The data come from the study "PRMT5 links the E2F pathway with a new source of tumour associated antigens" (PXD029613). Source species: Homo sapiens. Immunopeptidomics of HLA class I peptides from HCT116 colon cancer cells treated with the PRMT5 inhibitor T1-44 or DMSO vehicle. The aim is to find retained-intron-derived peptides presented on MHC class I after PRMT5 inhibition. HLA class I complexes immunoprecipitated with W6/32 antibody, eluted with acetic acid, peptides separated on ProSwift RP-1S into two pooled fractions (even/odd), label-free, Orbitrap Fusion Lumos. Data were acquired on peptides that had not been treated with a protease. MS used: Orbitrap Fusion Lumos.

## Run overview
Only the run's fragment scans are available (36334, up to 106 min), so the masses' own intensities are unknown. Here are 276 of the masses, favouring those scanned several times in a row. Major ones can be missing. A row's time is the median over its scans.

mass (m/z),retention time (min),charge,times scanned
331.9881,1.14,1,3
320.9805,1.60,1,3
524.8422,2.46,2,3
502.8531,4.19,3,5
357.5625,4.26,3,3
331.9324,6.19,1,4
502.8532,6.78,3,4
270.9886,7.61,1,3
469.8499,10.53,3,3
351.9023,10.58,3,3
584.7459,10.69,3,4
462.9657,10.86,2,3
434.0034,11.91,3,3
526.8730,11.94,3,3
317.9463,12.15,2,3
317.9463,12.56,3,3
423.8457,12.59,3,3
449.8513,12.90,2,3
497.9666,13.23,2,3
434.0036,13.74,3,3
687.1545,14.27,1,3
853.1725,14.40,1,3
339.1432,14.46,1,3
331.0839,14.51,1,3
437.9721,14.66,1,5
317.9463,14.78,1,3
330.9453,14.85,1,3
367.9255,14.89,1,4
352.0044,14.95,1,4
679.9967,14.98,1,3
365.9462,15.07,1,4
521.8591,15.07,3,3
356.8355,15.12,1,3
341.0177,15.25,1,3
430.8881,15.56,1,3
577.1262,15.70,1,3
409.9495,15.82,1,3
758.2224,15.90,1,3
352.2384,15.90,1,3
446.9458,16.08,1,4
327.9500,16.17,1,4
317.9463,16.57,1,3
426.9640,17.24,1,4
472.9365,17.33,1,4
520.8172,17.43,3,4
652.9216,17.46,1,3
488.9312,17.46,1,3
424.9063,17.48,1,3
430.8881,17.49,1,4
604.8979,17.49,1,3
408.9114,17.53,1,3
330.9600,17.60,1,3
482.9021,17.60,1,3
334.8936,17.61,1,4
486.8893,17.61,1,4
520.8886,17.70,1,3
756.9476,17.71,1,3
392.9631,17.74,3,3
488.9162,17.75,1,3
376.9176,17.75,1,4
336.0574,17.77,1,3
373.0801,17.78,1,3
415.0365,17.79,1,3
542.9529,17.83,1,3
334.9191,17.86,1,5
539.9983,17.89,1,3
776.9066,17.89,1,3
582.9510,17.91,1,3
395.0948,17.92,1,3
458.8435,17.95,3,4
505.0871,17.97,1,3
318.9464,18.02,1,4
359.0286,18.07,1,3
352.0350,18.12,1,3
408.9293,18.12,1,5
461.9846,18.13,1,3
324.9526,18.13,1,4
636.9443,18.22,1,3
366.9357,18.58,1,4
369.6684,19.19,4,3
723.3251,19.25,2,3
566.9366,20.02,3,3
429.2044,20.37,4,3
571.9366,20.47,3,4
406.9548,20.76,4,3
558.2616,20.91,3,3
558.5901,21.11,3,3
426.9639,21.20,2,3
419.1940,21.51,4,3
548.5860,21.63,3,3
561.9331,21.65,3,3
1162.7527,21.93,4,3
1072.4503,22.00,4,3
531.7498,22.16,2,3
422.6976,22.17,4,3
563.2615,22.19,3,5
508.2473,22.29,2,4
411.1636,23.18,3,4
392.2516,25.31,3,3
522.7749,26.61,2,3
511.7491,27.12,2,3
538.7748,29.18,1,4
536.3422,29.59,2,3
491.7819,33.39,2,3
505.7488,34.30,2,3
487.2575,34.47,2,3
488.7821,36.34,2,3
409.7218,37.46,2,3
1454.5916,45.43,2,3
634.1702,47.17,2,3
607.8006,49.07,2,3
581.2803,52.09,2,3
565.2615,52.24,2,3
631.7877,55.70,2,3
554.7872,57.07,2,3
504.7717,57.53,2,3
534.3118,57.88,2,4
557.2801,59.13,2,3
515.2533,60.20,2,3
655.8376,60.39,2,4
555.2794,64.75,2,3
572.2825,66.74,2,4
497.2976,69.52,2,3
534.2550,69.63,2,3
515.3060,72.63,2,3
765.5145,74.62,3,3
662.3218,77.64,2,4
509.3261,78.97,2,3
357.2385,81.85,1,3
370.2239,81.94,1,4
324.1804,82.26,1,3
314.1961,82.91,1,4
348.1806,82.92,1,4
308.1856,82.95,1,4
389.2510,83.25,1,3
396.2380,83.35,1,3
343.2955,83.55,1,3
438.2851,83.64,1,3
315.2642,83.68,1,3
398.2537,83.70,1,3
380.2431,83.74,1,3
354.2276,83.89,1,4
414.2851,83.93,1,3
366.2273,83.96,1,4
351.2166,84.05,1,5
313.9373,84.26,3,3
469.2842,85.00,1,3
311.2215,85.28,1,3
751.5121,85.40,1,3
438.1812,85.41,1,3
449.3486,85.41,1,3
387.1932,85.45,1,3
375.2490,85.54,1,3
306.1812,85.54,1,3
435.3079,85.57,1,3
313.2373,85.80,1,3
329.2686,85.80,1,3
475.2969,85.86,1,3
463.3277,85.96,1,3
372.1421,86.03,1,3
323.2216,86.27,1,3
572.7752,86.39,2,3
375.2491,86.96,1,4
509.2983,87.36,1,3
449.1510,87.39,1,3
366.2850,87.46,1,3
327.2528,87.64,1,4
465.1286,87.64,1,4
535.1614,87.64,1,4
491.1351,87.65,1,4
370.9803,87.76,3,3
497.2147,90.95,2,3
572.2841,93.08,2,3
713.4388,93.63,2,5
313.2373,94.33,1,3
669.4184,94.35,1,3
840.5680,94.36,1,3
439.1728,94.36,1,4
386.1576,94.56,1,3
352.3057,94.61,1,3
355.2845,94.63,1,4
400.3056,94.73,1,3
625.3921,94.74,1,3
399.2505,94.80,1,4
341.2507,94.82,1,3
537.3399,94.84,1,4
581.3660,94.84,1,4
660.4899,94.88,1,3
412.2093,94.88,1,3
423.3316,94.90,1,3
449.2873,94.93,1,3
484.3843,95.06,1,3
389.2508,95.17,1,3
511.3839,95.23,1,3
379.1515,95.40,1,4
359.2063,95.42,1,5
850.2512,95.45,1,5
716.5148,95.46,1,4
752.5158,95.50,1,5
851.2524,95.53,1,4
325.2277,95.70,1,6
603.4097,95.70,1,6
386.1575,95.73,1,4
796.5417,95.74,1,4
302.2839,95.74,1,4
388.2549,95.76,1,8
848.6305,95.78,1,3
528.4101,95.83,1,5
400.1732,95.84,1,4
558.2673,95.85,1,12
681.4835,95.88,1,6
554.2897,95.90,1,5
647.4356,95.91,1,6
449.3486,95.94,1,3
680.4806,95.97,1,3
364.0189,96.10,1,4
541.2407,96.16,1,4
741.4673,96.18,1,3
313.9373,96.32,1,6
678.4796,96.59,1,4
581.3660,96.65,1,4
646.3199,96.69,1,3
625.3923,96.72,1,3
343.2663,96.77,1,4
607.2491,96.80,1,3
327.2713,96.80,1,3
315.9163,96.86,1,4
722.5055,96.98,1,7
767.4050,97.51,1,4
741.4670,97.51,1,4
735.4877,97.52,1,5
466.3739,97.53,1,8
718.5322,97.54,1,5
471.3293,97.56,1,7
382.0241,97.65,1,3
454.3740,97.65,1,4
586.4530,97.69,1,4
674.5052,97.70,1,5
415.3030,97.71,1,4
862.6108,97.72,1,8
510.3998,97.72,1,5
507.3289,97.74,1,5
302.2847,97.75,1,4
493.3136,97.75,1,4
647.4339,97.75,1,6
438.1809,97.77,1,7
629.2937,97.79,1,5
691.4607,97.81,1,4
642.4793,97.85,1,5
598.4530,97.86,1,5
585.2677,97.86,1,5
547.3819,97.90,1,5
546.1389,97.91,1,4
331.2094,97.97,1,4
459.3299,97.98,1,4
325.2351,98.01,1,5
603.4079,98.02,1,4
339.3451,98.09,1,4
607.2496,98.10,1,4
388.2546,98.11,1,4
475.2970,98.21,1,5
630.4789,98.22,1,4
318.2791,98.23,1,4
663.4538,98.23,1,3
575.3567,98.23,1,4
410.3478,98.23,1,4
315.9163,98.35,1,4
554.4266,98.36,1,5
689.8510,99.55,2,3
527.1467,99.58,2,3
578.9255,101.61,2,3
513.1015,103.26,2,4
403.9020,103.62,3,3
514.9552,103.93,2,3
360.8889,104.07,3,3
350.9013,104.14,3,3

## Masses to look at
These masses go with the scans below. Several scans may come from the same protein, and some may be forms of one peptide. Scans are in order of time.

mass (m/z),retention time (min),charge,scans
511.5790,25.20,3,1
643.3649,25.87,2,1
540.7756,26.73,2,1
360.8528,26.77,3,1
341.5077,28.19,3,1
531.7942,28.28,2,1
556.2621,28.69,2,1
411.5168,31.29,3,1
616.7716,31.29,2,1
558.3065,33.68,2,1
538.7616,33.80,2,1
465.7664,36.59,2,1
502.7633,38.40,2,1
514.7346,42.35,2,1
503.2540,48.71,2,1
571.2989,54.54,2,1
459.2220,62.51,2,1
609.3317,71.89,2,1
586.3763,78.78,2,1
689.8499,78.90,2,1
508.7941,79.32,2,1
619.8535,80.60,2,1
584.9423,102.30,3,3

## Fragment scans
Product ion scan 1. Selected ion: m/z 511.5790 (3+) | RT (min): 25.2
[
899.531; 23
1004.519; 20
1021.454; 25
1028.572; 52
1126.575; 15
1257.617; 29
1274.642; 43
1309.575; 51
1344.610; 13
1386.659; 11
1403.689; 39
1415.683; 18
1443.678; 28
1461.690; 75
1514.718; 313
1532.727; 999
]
Putative IDs:
1. EEMDERRRQNVA: 90%
Source protein: Ras GTPase-activating-like protein IQGAP1 (IQGAP1, P46940)
Matched peaks:
899.531  y7+
1028.572  y8+
1126.575  y9-NH3+
1257.617  y10-NH3+
1274.642  y10+
1344.610  b10+
1386.659  y11-NH3+
1403.689  y11+
1415.683  a11+
1443.678  b11+
1532.727  precursor+

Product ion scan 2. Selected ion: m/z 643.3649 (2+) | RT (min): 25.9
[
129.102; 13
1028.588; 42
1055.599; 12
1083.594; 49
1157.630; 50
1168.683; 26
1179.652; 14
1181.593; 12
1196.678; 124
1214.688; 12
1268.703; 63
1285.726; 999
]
Putative IDs:
1. KEQENRKGLIA: 90%
Source protein: Parkinson disease protein 7 (PARK7, Q99497)
Matched peaks:
1028.588  y9+
1055.599  a9+
1083.594  b9+
1157.630  y10+
1168.683  a10+
1179.652  b10-NH3+
1196.678  b10+
1285.726  precursor+

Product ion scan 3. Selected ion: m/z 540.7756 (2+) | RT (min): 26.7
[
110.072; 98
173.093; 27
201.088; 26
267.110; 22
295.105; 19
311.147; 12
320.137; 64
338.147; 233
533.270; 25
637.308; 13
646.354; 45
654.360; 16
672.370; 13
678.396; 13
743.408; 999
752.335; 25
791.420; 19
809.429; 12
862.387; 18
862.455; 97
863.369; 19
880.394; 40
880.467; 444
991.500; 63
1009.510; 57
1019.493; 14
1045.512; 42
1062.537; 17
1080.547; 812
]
Putative IDs:
1. AEHPLSRAEA: 99%
Source protein: Nucleolar pre-ribosomal-associated protein 1 (URB1, O60287)
Matched peaks:
110.072  imm. H
173.093  a2+
201.088  b2+
267.110  int. EH
320.137  b3-H2O+
338.147  b3+
533.270  y5+
646.354  y6+
654.360  int. PLSRAE
743.408  y7+
791.420  b7+
862.455  b8+
880.467  y8+
991.500  b9+
1009.510  y9+
1080.547  precursor+

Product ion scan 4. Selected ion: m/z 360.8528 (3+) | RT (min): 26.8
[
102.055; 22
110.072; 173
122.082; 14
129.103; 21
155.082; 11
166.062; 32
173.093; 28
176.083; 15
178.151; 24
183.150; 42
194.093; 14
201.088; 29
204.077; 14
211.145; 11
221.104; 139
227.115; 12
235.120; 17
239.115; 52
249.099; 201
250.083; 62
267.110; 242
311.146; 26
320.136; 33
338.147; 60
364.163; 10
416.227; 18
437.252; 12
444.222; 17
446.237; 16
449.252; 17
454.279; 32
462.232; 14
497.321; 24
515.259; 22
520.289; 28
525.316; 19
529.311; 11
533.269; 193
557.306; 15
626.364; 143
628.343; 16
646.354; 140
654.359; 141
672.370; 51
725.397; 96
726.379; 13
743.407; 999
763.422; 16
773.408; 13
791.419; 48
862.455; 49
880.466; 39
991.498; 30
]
Same neutral mass as scan 3, at another charge and at about the same time. Shared peaks include scan 3's b3+, b7+, b8+, b9+, y5+, y6+, y7+ and y8+.
Putative IDs:
1. AEHPLSRAEA: 99%
Source protein: Nucleolar pre-ribosomal-associated protein 1 (URB1, O60287)
Matched peaks:
102.055  imm. E
110.072  imm. H
173.093  a2+
183.150  int. PL-CO
201.088  b2+
211.145  int. PL
235.120  int. HP
239.115  int. EH-CO
249.099  int. EH-H2O
267.110  int. EH
320.136  b3-H2O+
338.147  b3+
364.163  int. EHP
444.222  int. SRAE
446.237  y4+
454.279  int. PLSR
515.259  y5-H2O+
525.316  int. PLSRA
533.269  y5+
628.343  y6-H2O+
646.354  y6+
654.359  int. PLSRAE
725.397  y7-H2O+
726.379  y7-NH3+
743.407  y7+
763.422  a7+
773.408  b7-H2O+
791.419  b7+
862.455  b8+
880.466  y8+
991.498  b9+

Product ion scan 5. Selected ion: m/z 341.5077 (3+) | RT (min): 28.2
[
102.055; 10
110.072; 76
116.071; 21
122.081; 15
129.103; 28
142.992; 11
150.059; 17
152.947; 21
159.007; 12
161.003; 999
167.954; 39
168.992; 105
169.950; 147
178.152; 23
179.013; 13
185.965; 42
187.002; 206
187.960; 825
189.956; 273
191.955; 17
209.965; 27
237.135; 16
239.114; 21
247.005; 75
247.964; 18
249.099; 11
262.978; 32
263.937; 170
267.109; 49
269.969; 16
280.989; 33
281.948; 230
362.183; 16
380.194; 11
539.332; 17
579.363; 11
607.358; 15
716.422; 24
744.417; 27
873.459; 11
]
Putative IDs:
1. HELKVHEM: 90%
Source protein: NudC domain-containing protein 3 (NUDCD3, Q8IVD9)
Matched peaks:
102.055  imm. E
110.072  imm. H
150.059  y1+
239.114  a2+
249.099  b2-H2O+
267.109  b2+
362.183  b3-H2O+
380.194  b3+
579.363  a5+
607.358  b5+
716.422  a6+
744.417  b6+
873.459  b7+

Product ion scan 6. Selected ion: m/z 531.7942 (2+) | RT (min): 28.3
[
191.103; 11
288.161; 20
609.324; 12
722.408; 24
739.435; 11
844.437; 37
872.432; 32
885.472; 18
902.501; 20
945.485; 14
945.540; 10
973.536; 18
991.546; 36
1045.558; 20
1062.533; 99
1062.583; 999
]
Putative IDs:
1. RRNQAIYAA: 90%
Source protein: Lariat debranching enzyme (DBR1, Q9UK59)
Matched peaks:
609.324  b5-NH3+
722.408  b6-NH3+
739.435  b6+
885.472  b7-NH3+
902.501  b7+
945.540  a8+
973.536  b8+
1062.583  precursor+

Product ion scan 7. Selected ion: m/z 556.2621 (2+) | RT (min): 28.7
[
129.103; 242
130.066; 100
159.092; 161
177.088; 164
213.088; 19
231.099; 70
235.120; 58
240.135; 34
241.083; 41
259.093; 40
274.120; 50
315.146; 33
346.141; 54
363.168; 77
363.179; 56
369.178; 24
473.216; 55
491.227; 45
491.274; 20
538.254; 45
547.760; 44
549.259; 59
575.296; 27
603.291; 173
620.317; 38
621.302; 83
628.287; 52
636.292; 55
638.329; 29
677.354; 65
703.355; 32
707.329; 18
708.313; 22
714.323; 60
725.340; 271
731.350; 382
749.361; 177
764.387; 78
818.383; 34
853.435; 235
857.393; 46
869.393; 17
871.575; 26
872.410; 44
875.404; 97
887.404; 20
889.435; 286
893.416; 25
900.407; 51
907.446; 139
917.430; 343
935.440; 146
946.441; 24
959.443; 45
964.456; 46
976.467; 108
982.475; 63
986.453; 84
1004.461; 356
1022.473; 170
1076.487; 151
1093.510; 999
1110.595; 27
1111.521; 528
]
Putative IDs:
1. EEKPHQWSA: 99%
Source protein: Zinc finger protein 322 (ZNF322, Q6U7Q0)
Matched peaks:
159.092  imm. W
177.088  y2+
231.099  a2+
235.120  int. PH
241.083  b2-H2O+
259.093  b2+
274.120  int. WS
315.146  int. QW
363.168  y3+
363.179  int. PHQ
369.178  b3-H2O+
473.216  y4-H2O+
491.227  y4+
491.274  int. KPHQ
549.259  int. PHQW
603.291  b5-H2O+
621.302  b5+
628.287  y5+
636.292  int. PHQWS
707.329  y6-H2O+
708.313  y6-NH3+
725.340  y6+
731.350  b6-H2O+
749.361  b6+
853.435  y7+
907.446  a7+
917.430  b7-H2O+
935.440  b7+
982.475  y8+
1004.461  b8-H2O+
1022.473  b8+
1111.521  precursor+

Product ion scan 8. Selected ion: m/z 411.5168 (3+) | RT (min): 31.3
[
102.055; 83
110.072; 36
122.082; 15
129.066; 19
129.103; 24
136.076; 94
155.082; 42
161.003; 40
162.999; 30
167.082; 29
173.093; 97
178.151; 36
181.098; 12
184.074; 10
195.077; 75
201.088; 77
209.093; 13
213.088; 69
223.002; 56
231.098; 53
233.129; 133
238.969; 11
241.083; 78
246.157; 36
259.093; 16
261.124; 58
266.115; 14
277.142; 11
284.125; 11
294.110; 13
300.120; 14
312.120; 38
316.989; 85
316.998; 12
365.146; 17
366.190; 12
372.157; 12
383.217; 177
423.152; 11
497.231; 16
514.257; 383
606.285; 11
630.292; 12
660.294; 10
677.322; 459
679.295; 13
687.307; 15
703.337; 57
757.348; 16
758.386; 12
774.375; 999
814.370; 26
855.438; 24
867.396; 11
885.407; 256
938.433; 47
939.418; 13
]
Putative IDs:
1. EEAEPYMHRA: 99%
Source protein: Serine/threonine-protein kinase TAO2 (TAOK2, Q9UL54)
Matched peaks:
102.055  a1+
110.072  imm. H
136.076  imm. Y
173.093  int. EA-CO
201.088  int. EA
231.098  a2+
233.129  int. PY-CO
241.083  b2-H2O+
246.157  y2+
259.093  b2+
261.124  int. PY
312.120  b3-H2O+
366.190  y3-NH3+
383.217  y3+
497.231  y4-NH3+
514.257  y4+
660.294  y5-NH3+
677.322  y5+
757.348  y6-NH3+
774.375  y6+
885.407  y7-H2O+

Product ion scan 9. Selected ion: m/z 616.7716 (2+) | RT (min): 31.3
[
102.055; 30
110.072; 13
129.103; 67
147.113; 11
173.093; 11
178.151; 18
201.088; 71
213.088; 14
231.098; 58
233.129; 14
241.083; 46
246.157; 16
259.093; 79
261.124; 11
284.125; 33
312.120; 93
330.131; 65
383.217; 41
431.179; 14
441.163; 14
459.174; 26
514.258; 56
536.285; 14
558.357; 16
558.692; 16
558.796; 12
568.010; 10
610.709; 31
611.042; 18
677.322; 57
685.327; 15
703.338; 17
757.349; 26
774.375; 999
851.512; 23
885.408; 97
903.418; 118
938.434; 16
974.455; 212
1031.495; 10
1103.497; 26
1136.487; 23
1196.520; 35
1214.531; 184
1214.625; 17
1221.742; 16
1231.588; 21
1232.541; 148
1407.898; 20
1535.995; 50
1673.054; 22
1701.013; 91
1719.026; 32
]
The same neutral mass as scan 8, at another charge and at about the same time. Recurring here: that scan's b2+, y2+, y3+, y4+, y5+ and y6+.
Putative IDs:
1. EEAEPYMHRA: 99%
Source protein: Serine/threonine-protein kinase TAO2 (TAOK2, Q9UL54)
Matched peaks:
102.055  a1+
110.072  imm. H
173.093  int. EA-CO
201.088  int. EA
231.098  a2+
233.129  int. PY-CO
241.083  b2-H2O+
246.157  y2+
259.093  b2+
261.124  int. PY
312.120  b3-H2O+
330.131  b3+
383.217  y3+
431.179  a4+
441.163  b4-H2O+
459.174  b4+
514.258  y4+
677.322  y5+
685.327  int. PYMHR
757.349  y6-NH3+
774.375  y6+
885.408  y7-H2O+
903.418  y7+
974.455  y8+
1103.497  y9+
1232.541  precursor+

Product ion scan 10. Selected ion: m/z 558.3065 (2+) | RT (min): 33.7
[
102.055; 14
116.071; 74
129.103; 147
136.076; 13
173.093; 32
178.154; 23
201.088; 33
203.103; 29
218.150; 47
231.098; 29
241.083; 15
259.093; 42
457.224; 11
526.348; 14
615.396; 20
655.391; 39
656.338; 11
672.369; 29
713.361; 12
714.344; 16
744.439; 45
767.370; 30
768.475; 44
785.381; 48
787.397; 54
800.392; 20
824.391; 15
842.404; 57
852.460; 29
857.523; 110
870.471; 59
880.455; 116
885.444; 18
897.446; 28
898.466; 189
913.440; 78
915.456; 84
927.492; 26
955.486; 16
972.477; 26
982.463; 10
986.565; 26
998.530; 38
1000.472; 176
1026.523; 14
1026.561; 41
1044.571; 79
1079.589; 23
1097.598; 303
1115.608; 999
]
Putative IDs:
1. EEIERQLKA: 99%
Source protein: Charged multivesicular body protein 2b (CHMP2B, Q9UQN3)
Matched peaks:
102.055  a1+
218.150  y2+
231.098  a2+
241.083  b2-H2O+
259.093  b2+
526.348  int. RQLK
615.396  y5+
744.439  y6+
767.370  b6-H2O+
785.381  b6+
857.523  y7+
870.471  a7+
880.455  b7-H2O+
898.466  b7+
986.565  y8+
1026.561  b8+
1115.608  precursor+

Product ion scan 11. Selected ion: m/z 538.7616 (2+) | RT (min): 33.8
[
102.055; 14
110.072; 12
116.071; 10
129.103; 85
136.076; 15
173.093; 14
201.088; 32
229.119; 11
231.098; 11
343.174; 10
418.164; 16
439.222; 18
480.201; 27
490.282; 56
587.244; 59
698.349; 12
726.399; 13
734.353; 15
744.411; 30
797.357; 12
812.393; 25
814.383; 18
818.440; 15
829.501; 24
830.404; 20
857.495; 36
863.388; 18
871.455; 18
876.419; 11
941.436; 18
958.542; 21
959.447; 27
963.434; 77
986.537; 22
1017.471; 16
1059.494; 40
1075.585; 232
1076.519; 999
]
Putative IDs:
1. RADEDARMI: 90%
Source protein: Nuclear pore complex protein Nup205 (NUP205, Q92621)
Matched peaks:
102.055  imm. E
343.174  b3+
490.282  y4+
587.244  b5+
734.353  y6+
797.357  b7-NH3+
814.383  b7+
1076.519  precursor+

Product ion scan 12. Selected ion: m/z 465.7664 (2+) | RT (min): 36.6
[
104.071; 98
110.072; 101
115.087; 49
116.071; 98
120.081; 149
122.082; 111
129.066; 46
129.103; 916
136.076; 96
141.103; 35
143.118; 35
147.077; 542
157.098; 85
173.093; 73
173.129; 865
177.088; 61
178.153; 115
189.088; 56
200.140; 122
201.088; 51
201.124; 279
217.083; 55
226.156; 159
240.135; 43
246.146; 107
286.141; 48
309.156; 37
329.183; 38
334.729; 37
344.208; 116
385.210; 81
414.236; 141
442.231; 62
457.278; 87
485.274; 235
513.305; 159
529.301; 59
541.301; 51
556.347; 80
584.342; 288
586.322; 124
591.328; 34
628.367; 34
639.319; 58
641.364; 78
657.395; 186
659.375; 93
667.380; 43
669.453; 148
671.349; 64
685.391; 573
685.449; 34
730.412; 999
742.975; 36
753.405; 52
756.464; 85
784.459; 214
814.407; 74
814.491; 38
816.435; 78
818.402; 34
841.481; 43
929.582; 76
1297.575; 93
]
Putative IDs:
1. SIAKEGVVGA: 99%
Source protein: Gamma-synuclein (SNCG, O76070)
Matched peaks:
129.066  y2-H2O+
129.103  int. GV-CO
147.077  y2+
157.098  int. GV
173.129  a2+
200.140  int. AK
201.124  b2+
246.146  y3+
286.141  int. EGV
329.183  int. AKE
385.210  int. EGVV
414.236  int. KEGV
529.301  b5+
586.322  b6+
641.364  y7-H2O+
657.395  a7+
659.375  y7+
667.380  b7-H2O+
685.391  b7+
730.412  y8+
756.464  a8+
784.459  b8+
841.481  b9+

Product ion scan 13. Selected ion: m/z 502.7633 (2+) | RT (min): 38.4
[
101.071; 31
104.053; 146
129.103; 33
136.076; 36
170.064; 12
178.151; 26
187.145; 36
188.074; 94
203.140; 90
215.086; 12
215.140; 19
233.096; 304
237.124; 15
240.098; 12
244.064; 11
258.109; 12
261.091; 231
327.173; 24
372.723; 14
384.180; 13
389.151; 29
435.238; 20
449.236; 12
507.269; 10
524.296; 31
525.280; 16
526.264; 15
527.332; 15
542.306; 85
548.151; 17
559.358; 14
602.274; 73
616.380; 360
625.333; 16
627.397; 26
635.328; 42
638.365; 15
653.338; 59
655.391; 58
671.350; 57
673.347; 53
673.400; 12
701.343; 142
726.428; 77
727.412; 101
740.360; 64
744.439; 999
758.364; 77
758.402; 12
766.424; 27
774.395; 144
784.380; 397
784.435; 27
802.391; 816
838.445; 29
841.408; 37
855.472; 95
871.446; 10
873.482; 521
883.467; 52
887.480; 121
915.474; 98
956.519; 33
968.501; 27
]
Putative IDs:
1. MEQGRVTIA: 99%
Source protein: DNA replication licensing factor MCM3 (MCM3, P25205)
Matched peaks:
101.071  imm. Q
104.053  imm. M
187.145  int. TI-CO
203.140  y2+
215.140  int. TI
233.096  a2+
240.098  int. EQ-H2O
258.109  int. EQ
261.091  b2+
372.723  y7++
389.151  b3+
449.236  b8-H2O++
559.358  y5+
602.274  b5+
616.380  y6+
673.347  a6+
701.343  b6+
726.428  y7-H2O+
727.412  y7-NH3+
744.439  y7+
774.395  a7+
784.380  b7-H2O+
802.391  b7+
855.472  y8-H2O+
873.482  y8+
887.480  a8+
915.474  b8+

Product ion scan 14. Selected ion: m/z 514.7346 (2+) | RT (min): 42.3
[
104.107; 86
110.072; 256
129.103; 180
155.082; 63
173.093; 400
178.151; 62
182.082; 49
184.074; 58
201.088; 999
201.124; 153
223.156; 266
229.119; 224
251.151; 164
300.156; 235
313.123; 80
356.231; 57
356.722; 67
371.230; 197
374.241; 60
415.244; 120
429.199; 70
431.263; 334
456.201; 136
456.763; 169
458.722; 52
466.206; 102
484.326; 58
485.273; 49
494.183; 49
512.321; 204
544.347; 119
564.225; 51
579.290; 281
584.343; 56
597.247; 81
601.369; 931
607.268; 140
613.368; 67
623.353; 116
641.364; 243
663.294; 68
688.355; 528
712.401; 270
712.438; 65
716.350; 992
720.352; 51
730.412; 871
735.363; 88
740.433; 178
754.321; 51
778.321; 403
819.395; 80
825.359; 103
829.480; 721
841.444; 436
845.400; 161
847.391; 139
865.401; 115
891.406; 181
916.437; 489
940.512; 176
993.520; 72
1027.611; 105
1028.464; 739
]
Putative IDs:
1. HIDVGGHMY: 99%
Source protein: BTB/POZ domain-containing protein KCTD15 (KCTD15, Q96SI1) (or a close relative)
Matched peaks:
110.072  imm. H
182.082  y1+
223.156  a2+
251.151  b2+
313.123  y2+
564.225  y5+
579.290  b6+
663.294  y6+
688.355  a7+
716.350  b7+
778.321  y7+
819.395  a8+
847.391  b8+
891.406  y8+
1028.464  precursor+

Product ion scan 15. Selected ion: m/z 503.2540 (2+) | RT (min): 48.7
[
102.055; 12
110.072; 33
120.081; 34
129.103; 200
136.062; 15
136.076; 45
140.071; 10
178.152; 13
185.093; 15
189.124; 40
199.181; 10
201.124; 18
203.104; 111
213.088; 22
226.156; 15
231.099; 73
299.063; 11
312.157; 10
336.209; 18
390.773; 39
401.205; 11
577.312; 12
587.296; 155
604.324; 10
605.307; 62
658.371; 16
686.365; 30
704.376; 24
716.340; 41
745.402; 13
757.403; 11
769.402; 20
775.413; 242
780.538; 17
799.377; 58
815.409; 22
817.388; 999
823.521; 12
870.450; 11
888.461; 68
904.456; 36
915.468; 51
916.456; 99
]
Putative IDs:
1. TEARFPDVA: 99%
Source protein: E3 ubiquitin-protein ligase RNF216 (RNF216, Q9NWF9)
Matched peaks:
102.055  imm. E
120.081  imm. F
189.124  y2+
203.104  a2+
213.088  b2-H2O+
231.099  b2+
312.157  int. PDV
401.205  y4+
577.312  a5+
587.296  b5-H2O+
605.307  b5+
686.365  y6-H2O+
704.376  y6+
757.403  y7-H2O+
775.413  y7+
799.377  b7-H2O+
817.388  b7+
888.461  a8+
904.456  y8+
916.456  b8+

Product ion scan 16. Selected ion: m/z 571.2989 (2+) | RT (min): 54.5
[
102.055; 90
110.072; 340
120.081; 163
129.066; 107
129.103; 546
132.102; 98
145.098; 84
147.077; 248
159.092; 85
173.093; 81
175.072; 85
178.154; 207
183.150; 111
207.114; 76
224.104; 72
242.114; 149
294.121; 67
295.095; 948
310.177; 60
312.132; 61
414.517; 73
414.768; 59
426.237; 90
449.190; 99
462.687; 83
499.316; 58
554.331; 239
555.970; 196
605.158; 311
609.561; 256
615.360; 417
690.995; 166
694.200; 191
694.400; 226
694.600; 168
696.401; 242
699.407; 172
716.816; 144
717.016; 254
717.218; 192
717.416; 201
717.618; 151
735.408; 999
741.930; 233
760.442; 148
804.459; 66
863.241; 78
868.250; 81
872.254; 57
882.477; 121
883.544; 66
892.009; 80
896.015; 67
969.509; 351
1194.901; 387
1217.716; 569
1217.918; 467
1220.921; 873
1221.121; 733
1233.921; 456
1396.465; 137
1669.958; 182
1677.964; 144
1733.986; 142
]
Putative IDs: unknown

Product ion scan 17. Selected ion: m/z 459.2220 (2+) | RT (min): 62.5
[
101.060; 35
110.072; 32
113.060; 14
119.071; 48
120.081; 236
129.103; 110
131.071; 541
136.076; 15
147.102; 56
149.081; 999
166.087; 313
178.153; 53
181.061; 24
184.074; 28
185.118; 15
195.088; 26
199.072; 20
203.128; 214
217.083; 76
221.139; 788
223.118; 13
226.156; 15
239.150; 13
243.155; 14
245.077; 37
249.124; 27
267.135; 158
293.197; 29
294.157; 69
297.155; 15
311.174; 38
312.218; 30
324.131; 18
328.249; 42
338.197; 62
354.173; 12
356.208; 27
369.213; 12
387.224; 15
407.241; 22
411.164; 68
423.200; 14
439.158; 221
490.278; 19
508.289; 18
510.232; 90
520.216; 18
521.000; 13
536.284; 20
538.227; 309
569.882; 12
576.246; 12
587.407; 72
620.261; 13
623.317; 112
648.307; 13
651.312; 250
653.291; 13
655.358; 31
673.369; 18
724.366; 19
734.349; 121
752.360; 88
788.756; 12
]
Putative IDs:
1. DEGHVLTF: 98%
Source protein: Sulfhydryl oxidase 2 (QSOX2, Q6ZRP7)
Matched peaks:
110.072  imm. H
120.081  imm. F
166.087  y1+
217.083  a2+
245.077  b2+
249.124  y2-H2O+
267.135  y2+
294.157  int. GHV
324.131  int. EGH
407.241  int. GHVL
411.164  a4+
423.200  int. EGHV
439.158  b4+
510.232  a5+
520.216  b5-H2O+
538.227  b5+
623.317  a6+
651.312  b6+
655.358  y6-H2O+
673.369  y6+
724.366  a7+
734.349  b7-H2O+
752.360  b7+

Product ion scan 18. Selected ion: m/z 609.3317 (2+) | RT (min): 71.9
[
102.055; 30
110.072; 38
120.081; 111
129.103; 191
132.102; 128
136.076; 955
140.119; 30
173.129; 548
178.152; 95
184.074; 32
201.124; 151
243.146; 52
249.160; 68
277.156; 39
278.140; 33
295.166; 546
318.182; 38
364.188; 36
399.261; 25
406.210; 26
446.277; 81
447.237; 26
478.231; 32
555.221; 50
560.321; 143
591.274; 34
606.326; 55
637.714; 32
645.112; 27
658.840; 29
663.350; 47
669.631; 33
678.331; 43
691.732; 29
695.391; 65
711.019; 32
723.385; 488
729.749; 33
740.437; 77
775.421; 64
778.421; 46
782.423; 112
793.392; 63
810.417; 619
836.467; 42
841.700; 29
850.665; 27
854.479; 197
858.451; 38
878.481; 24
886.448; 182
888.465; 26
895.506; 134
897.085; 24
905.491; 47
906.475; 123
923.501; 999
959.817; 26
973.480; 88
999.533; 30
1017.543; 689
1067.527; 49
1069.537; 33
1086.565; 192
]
Putative IDs:
1. SLYNKGFIYL: 99%
Source protein: Protein FAM91A1 (FAM91A1, Q658Y4)
Matched peaks:
120.081  imm. F
132.102  y1+
136.076  imm. Y
173.129  a2+
201.124  b2+
243.146  int. NK
277.156  y2-H2O+
295.166  y2+
318.182  int. GFI
364.188  b3+
406.210  int. YNK
446.277  int. KGFI
447.237  int. NKGF
478.231  b4+
606.326  b5+
663.350  b6+
740.437  y6+
782.423  a7+
793.392  b7-NH3+
810.417  b7+
854.479  y7+
895.506  a8+
905.491  b8-H2O+
906.475  b8-NH3+
923.501  b8+
1017.543  y8+
1069.537  b9-NH3+
1086.565  b9+

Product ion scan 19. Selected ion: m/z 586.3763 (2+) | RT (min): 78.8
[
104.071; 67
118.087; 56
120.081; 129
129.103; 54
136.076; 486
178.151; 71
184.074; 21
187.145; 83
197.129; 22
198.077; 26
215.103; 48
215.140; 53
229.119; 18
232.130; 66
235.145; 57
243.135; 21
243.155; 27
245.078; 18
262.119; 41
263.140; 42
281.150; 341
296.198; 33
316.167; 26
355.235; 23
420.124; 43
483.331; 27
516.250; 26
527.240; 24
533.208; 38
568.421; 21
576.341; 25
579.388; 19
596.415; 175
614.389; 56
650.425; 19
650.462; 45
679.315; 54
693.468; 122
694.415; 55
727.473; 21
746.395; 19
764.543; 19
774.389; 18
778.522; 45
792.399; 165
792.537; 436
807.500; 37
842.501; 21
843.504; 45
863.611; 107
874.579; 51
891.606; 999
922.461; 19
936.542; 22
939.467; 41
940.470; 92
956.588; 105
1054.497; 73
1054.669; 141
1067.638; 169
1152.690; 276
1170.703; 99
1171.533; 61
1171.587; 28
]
Putative IDs:
1. KLIQLPVVYV: 99%
Source protein: Nucleolar pre-ribosomal-associated protein 1 (URB1, O60287)
Matched peaks:
118.087  y1+
136.076  imm. Y
197.129  int. PV
263.140  y2-H2O+
281.150  y2+
296.198  int. PVV
355.235  int. LIQ
483.331  b4+
568.421  a5+
576.341  y5+
579.388  b5-NH3+
596.415  b5+
693.468  b6+
764.543  a7+
792.537  b7+
863.611  a8+
874.579  b8-NH3+
891.606  b8+
1054.669  b9+

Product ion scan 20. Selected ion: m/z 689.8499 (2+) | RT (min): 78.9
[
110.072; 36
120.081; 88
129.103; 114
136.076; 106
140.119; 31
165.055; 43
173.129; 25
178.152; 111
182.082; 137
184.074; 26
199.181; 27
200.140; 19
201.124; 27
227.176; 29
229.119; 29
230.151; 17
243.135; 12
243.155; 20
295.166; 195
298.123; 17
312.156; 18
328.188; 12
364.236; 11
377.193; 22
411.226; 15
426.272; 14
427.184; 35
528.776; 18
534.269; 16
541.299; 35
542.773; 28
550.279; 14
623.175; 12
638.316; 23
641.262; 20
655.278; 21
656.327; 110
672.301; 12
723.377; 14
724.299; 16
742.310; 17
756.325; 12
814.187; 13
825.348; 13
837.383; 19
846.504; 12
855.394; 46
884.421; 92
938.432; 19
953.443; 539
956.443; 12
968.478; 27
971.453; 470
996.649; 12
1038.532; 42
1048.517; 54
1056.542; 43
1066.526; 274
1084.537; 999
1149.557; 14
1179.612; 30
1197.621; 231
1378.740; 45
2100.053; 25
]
Putative IDs:
1. KTPVDDPMSLLY: 99%
Source protein: DNA-binding protein inhibitor ID-2 (ID2, Q02363)
Matched peaks:
136.076  imm. Y
173.129  int. SL-CO
182.082  y1+
199.181  int. LL-CO
201.124  int. SL
227.176  int. LL
230.151  b2+
295.166  y2+
312.156  int. PVD
377.193  b7++
426.272  b4+
427.184  int. PVDD
541.299  b5+
542.773  b10++
638.316  b6-H2O+
655.278  int. PVDDPM
656.327  b6+
723.377  y6+
884.421  b8+
971.453  b9+
1056.542  a10+
1066.526  b10-H2O+
1084.537  b10+
1149.557  y10+
1179.612  b11-H2O+
1197.621  b11+

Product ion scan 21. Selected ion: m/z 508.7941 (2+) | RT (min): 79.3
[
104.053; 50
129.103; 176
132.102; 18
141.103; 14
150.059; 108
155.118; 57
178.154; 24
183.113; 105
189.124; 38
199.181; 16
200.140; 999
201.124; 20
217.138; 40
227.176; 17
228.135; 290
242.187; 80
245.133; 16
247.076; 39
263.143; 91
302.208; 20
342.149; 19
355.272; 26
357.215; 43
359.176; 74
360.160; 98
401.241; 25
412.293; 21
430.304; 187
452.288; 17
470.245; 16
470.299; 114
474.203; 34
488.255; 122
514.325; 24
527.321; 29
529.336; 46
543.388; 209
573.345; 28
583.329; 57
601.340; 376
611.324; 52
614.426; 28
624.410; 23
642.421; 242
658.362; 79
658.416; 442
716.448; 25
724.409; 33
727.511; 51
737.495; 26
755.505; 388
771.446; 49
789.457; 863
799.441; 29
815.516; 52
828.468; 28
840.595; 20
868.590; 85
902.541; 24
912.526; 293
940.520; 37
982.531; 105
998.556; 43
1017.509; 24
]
Putative IDs:
1. NLMDIKIGL: 65%
2. NIMDIKIGL: 35%
The sequence fits with Ile and with Leu.
Source protein: Ras GTPase-activating-like protein IQGAP1 (IQGAP1, P46940) (or a close relative)
Matched peaks under the best match:
104.053  imm. M
132.102  y1+
189.124  y2+
200.140  a2+
217.138  int. LM-CO
228.135  b2+
242.187  int. IK
245.133  int. LM
247.076  int. MD
302.208  y3+
342.149  b3-NH3+
355.272  int. IKI
357.215  int. DIK
359.176  b3+
360.160  int. LMD
412.293  y4-H2O+
430.304  y4+
470.299  int. DIKI
474.203  b4+
488.255  int. MDIK
543.388  y5+
658.416  y6+
771.446  y7-H2O+
789.457  y7+
828.468  b7+
902.541  y8+

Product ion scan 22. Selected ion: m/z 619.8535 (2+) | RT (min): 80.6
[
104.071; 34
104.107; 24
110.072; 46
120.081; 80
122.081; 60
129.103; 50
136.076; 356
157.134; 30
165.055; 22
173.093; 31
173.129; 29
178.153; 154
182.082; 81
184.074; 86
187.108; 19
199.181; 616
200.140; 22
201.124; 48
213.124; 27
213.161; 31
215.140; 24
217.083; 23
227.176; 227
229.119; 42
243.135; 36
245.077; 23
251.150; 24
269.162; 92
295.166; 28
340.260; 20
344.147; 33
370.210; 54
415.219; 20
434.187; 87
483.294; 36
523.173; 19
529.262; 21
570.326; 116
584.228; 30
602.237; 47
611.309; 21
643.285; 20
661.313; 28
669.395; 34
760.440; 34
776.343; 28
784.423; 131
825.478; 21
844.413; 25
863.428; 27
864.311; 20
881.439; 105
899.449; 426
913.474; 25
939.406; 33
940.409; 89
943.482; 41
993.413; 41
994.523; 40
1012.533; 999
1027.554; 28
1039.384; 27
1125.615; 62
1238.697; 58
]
Putative IDs:
1. LILDDVSLTHL: 99%
Source protein: Prohibitin 1 (PHB1, P35232)
Matched peaks:
110.072  imm. H
173.129  int. SL-CO
187.108  int. VS
199.181  a2+
201.124  int. SL
215.140  int. LT
227.176  b2+
229.119  int. LD
251.150  y2-H2O+
269.162  y2+
340.260  b3+
344.147  int. LDD
370.210  y3+
415.219  int. DVSL
483.294  y4+
570.326  y5+
784.423  y7+
881.439  y8-H2O+
899.449  y8+
994.523  y9-H2O+
1012.533  y9+
1125.615  y10+
1238.697  precursor+

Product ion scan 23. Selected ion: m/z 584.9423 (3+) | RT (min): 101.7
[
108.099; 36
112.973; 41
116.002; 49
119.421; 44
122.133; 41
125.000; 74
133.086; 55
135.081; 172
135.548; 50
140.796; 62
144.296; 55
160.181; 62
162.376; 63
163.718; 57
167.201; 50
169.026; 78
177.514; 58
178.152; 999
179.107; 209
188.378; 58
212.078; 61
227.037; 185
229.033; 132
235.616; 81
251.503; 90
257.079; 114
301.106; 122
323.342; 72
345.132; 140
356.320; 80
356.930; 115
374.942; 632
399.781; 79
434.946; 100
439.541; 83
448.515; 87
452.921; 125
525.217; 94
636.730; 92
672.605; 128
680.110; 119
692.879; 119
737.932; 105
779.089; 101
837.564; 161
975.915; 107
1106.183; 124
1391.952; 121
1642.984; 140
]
Putative IDs: no confident match

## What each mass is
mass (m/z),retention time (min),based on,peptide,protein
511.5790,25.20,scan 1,EEMDERRRQNVA,IQGAP1
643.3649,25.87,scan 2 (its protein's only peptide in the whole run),KEQENRKGLIA,PARK7 (rests on one peptide)
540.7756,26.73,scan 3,AEHPLSRAEA,URB1
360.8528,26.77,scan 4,AEHPLSRAEA,URB1
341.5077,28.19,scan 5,HELKVHEM,NUDCD3
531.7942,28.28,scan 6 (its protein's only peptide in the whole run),RRNQAIYAA,DBR1 (rests on one peptide)
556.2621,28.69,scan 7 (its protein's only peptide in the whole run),EEKPHQWSA,ZNF322 (rests on one peptide)
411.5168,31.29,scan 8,EEAEPYMHRA,TAOK2
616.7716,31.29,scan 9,EEAEPYMHRA,TAOK2
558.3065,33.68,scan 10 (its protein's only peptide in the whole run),EEIERQLKA,CHMP2B (rests on one peptide)
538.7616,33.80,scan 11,RADEDARMI,NUP205
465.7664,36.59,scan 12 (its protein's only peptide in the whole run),SIAKEGVVGA,SNCG (rests on one peptide)
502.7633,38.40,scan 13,MEQGRVTIA,MCM3
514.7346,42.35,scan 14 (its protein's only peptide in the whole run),HIDVGGHMY,KCTD15 (or a close relative) (rests on one peptide)
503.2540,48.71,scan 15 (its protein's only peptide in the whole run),TEARFPDVA,RNF216 (rests on one peptide)
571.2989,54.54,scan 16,not assigned,-
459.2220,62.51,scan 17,DEGHVLTF,QSOX2
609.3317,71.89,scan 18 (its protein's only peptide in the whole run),SLYNKGFIYL,FAM91A1 (rests on one peptide)
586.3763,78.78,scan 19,KLIQLPVVYV,URB1
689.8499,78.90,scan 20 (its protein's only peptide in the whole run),KTPVDDPMSLLY,ID2 (rests on one peptide)
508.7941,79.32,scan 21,NLMDIKIGL (I or L uncertain),IQGAP1 (or a close relative)
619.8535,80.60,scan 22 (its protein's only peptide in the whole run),LILDDVSLTHL,PHB1 (rests on one peptide)
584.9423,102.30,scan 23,not assigned,-

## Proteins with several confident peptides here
- Scans 1 and 21: 2 peptides of Ras GTPase-activating-like protein IQGAP1 (IQGAP1, P46940). These scans cover residues 29-40 and 911-919 of its 1657 residues. 1 of the peptides could also come from a close relative.
- Scans 3, 4 and 19: 2 peptides of Nucleolar pre-ribosomal-associated protein 1 (URB1, O60287). These scans cover residues 1468-1477 and 2109-2118 of its 2271 residues.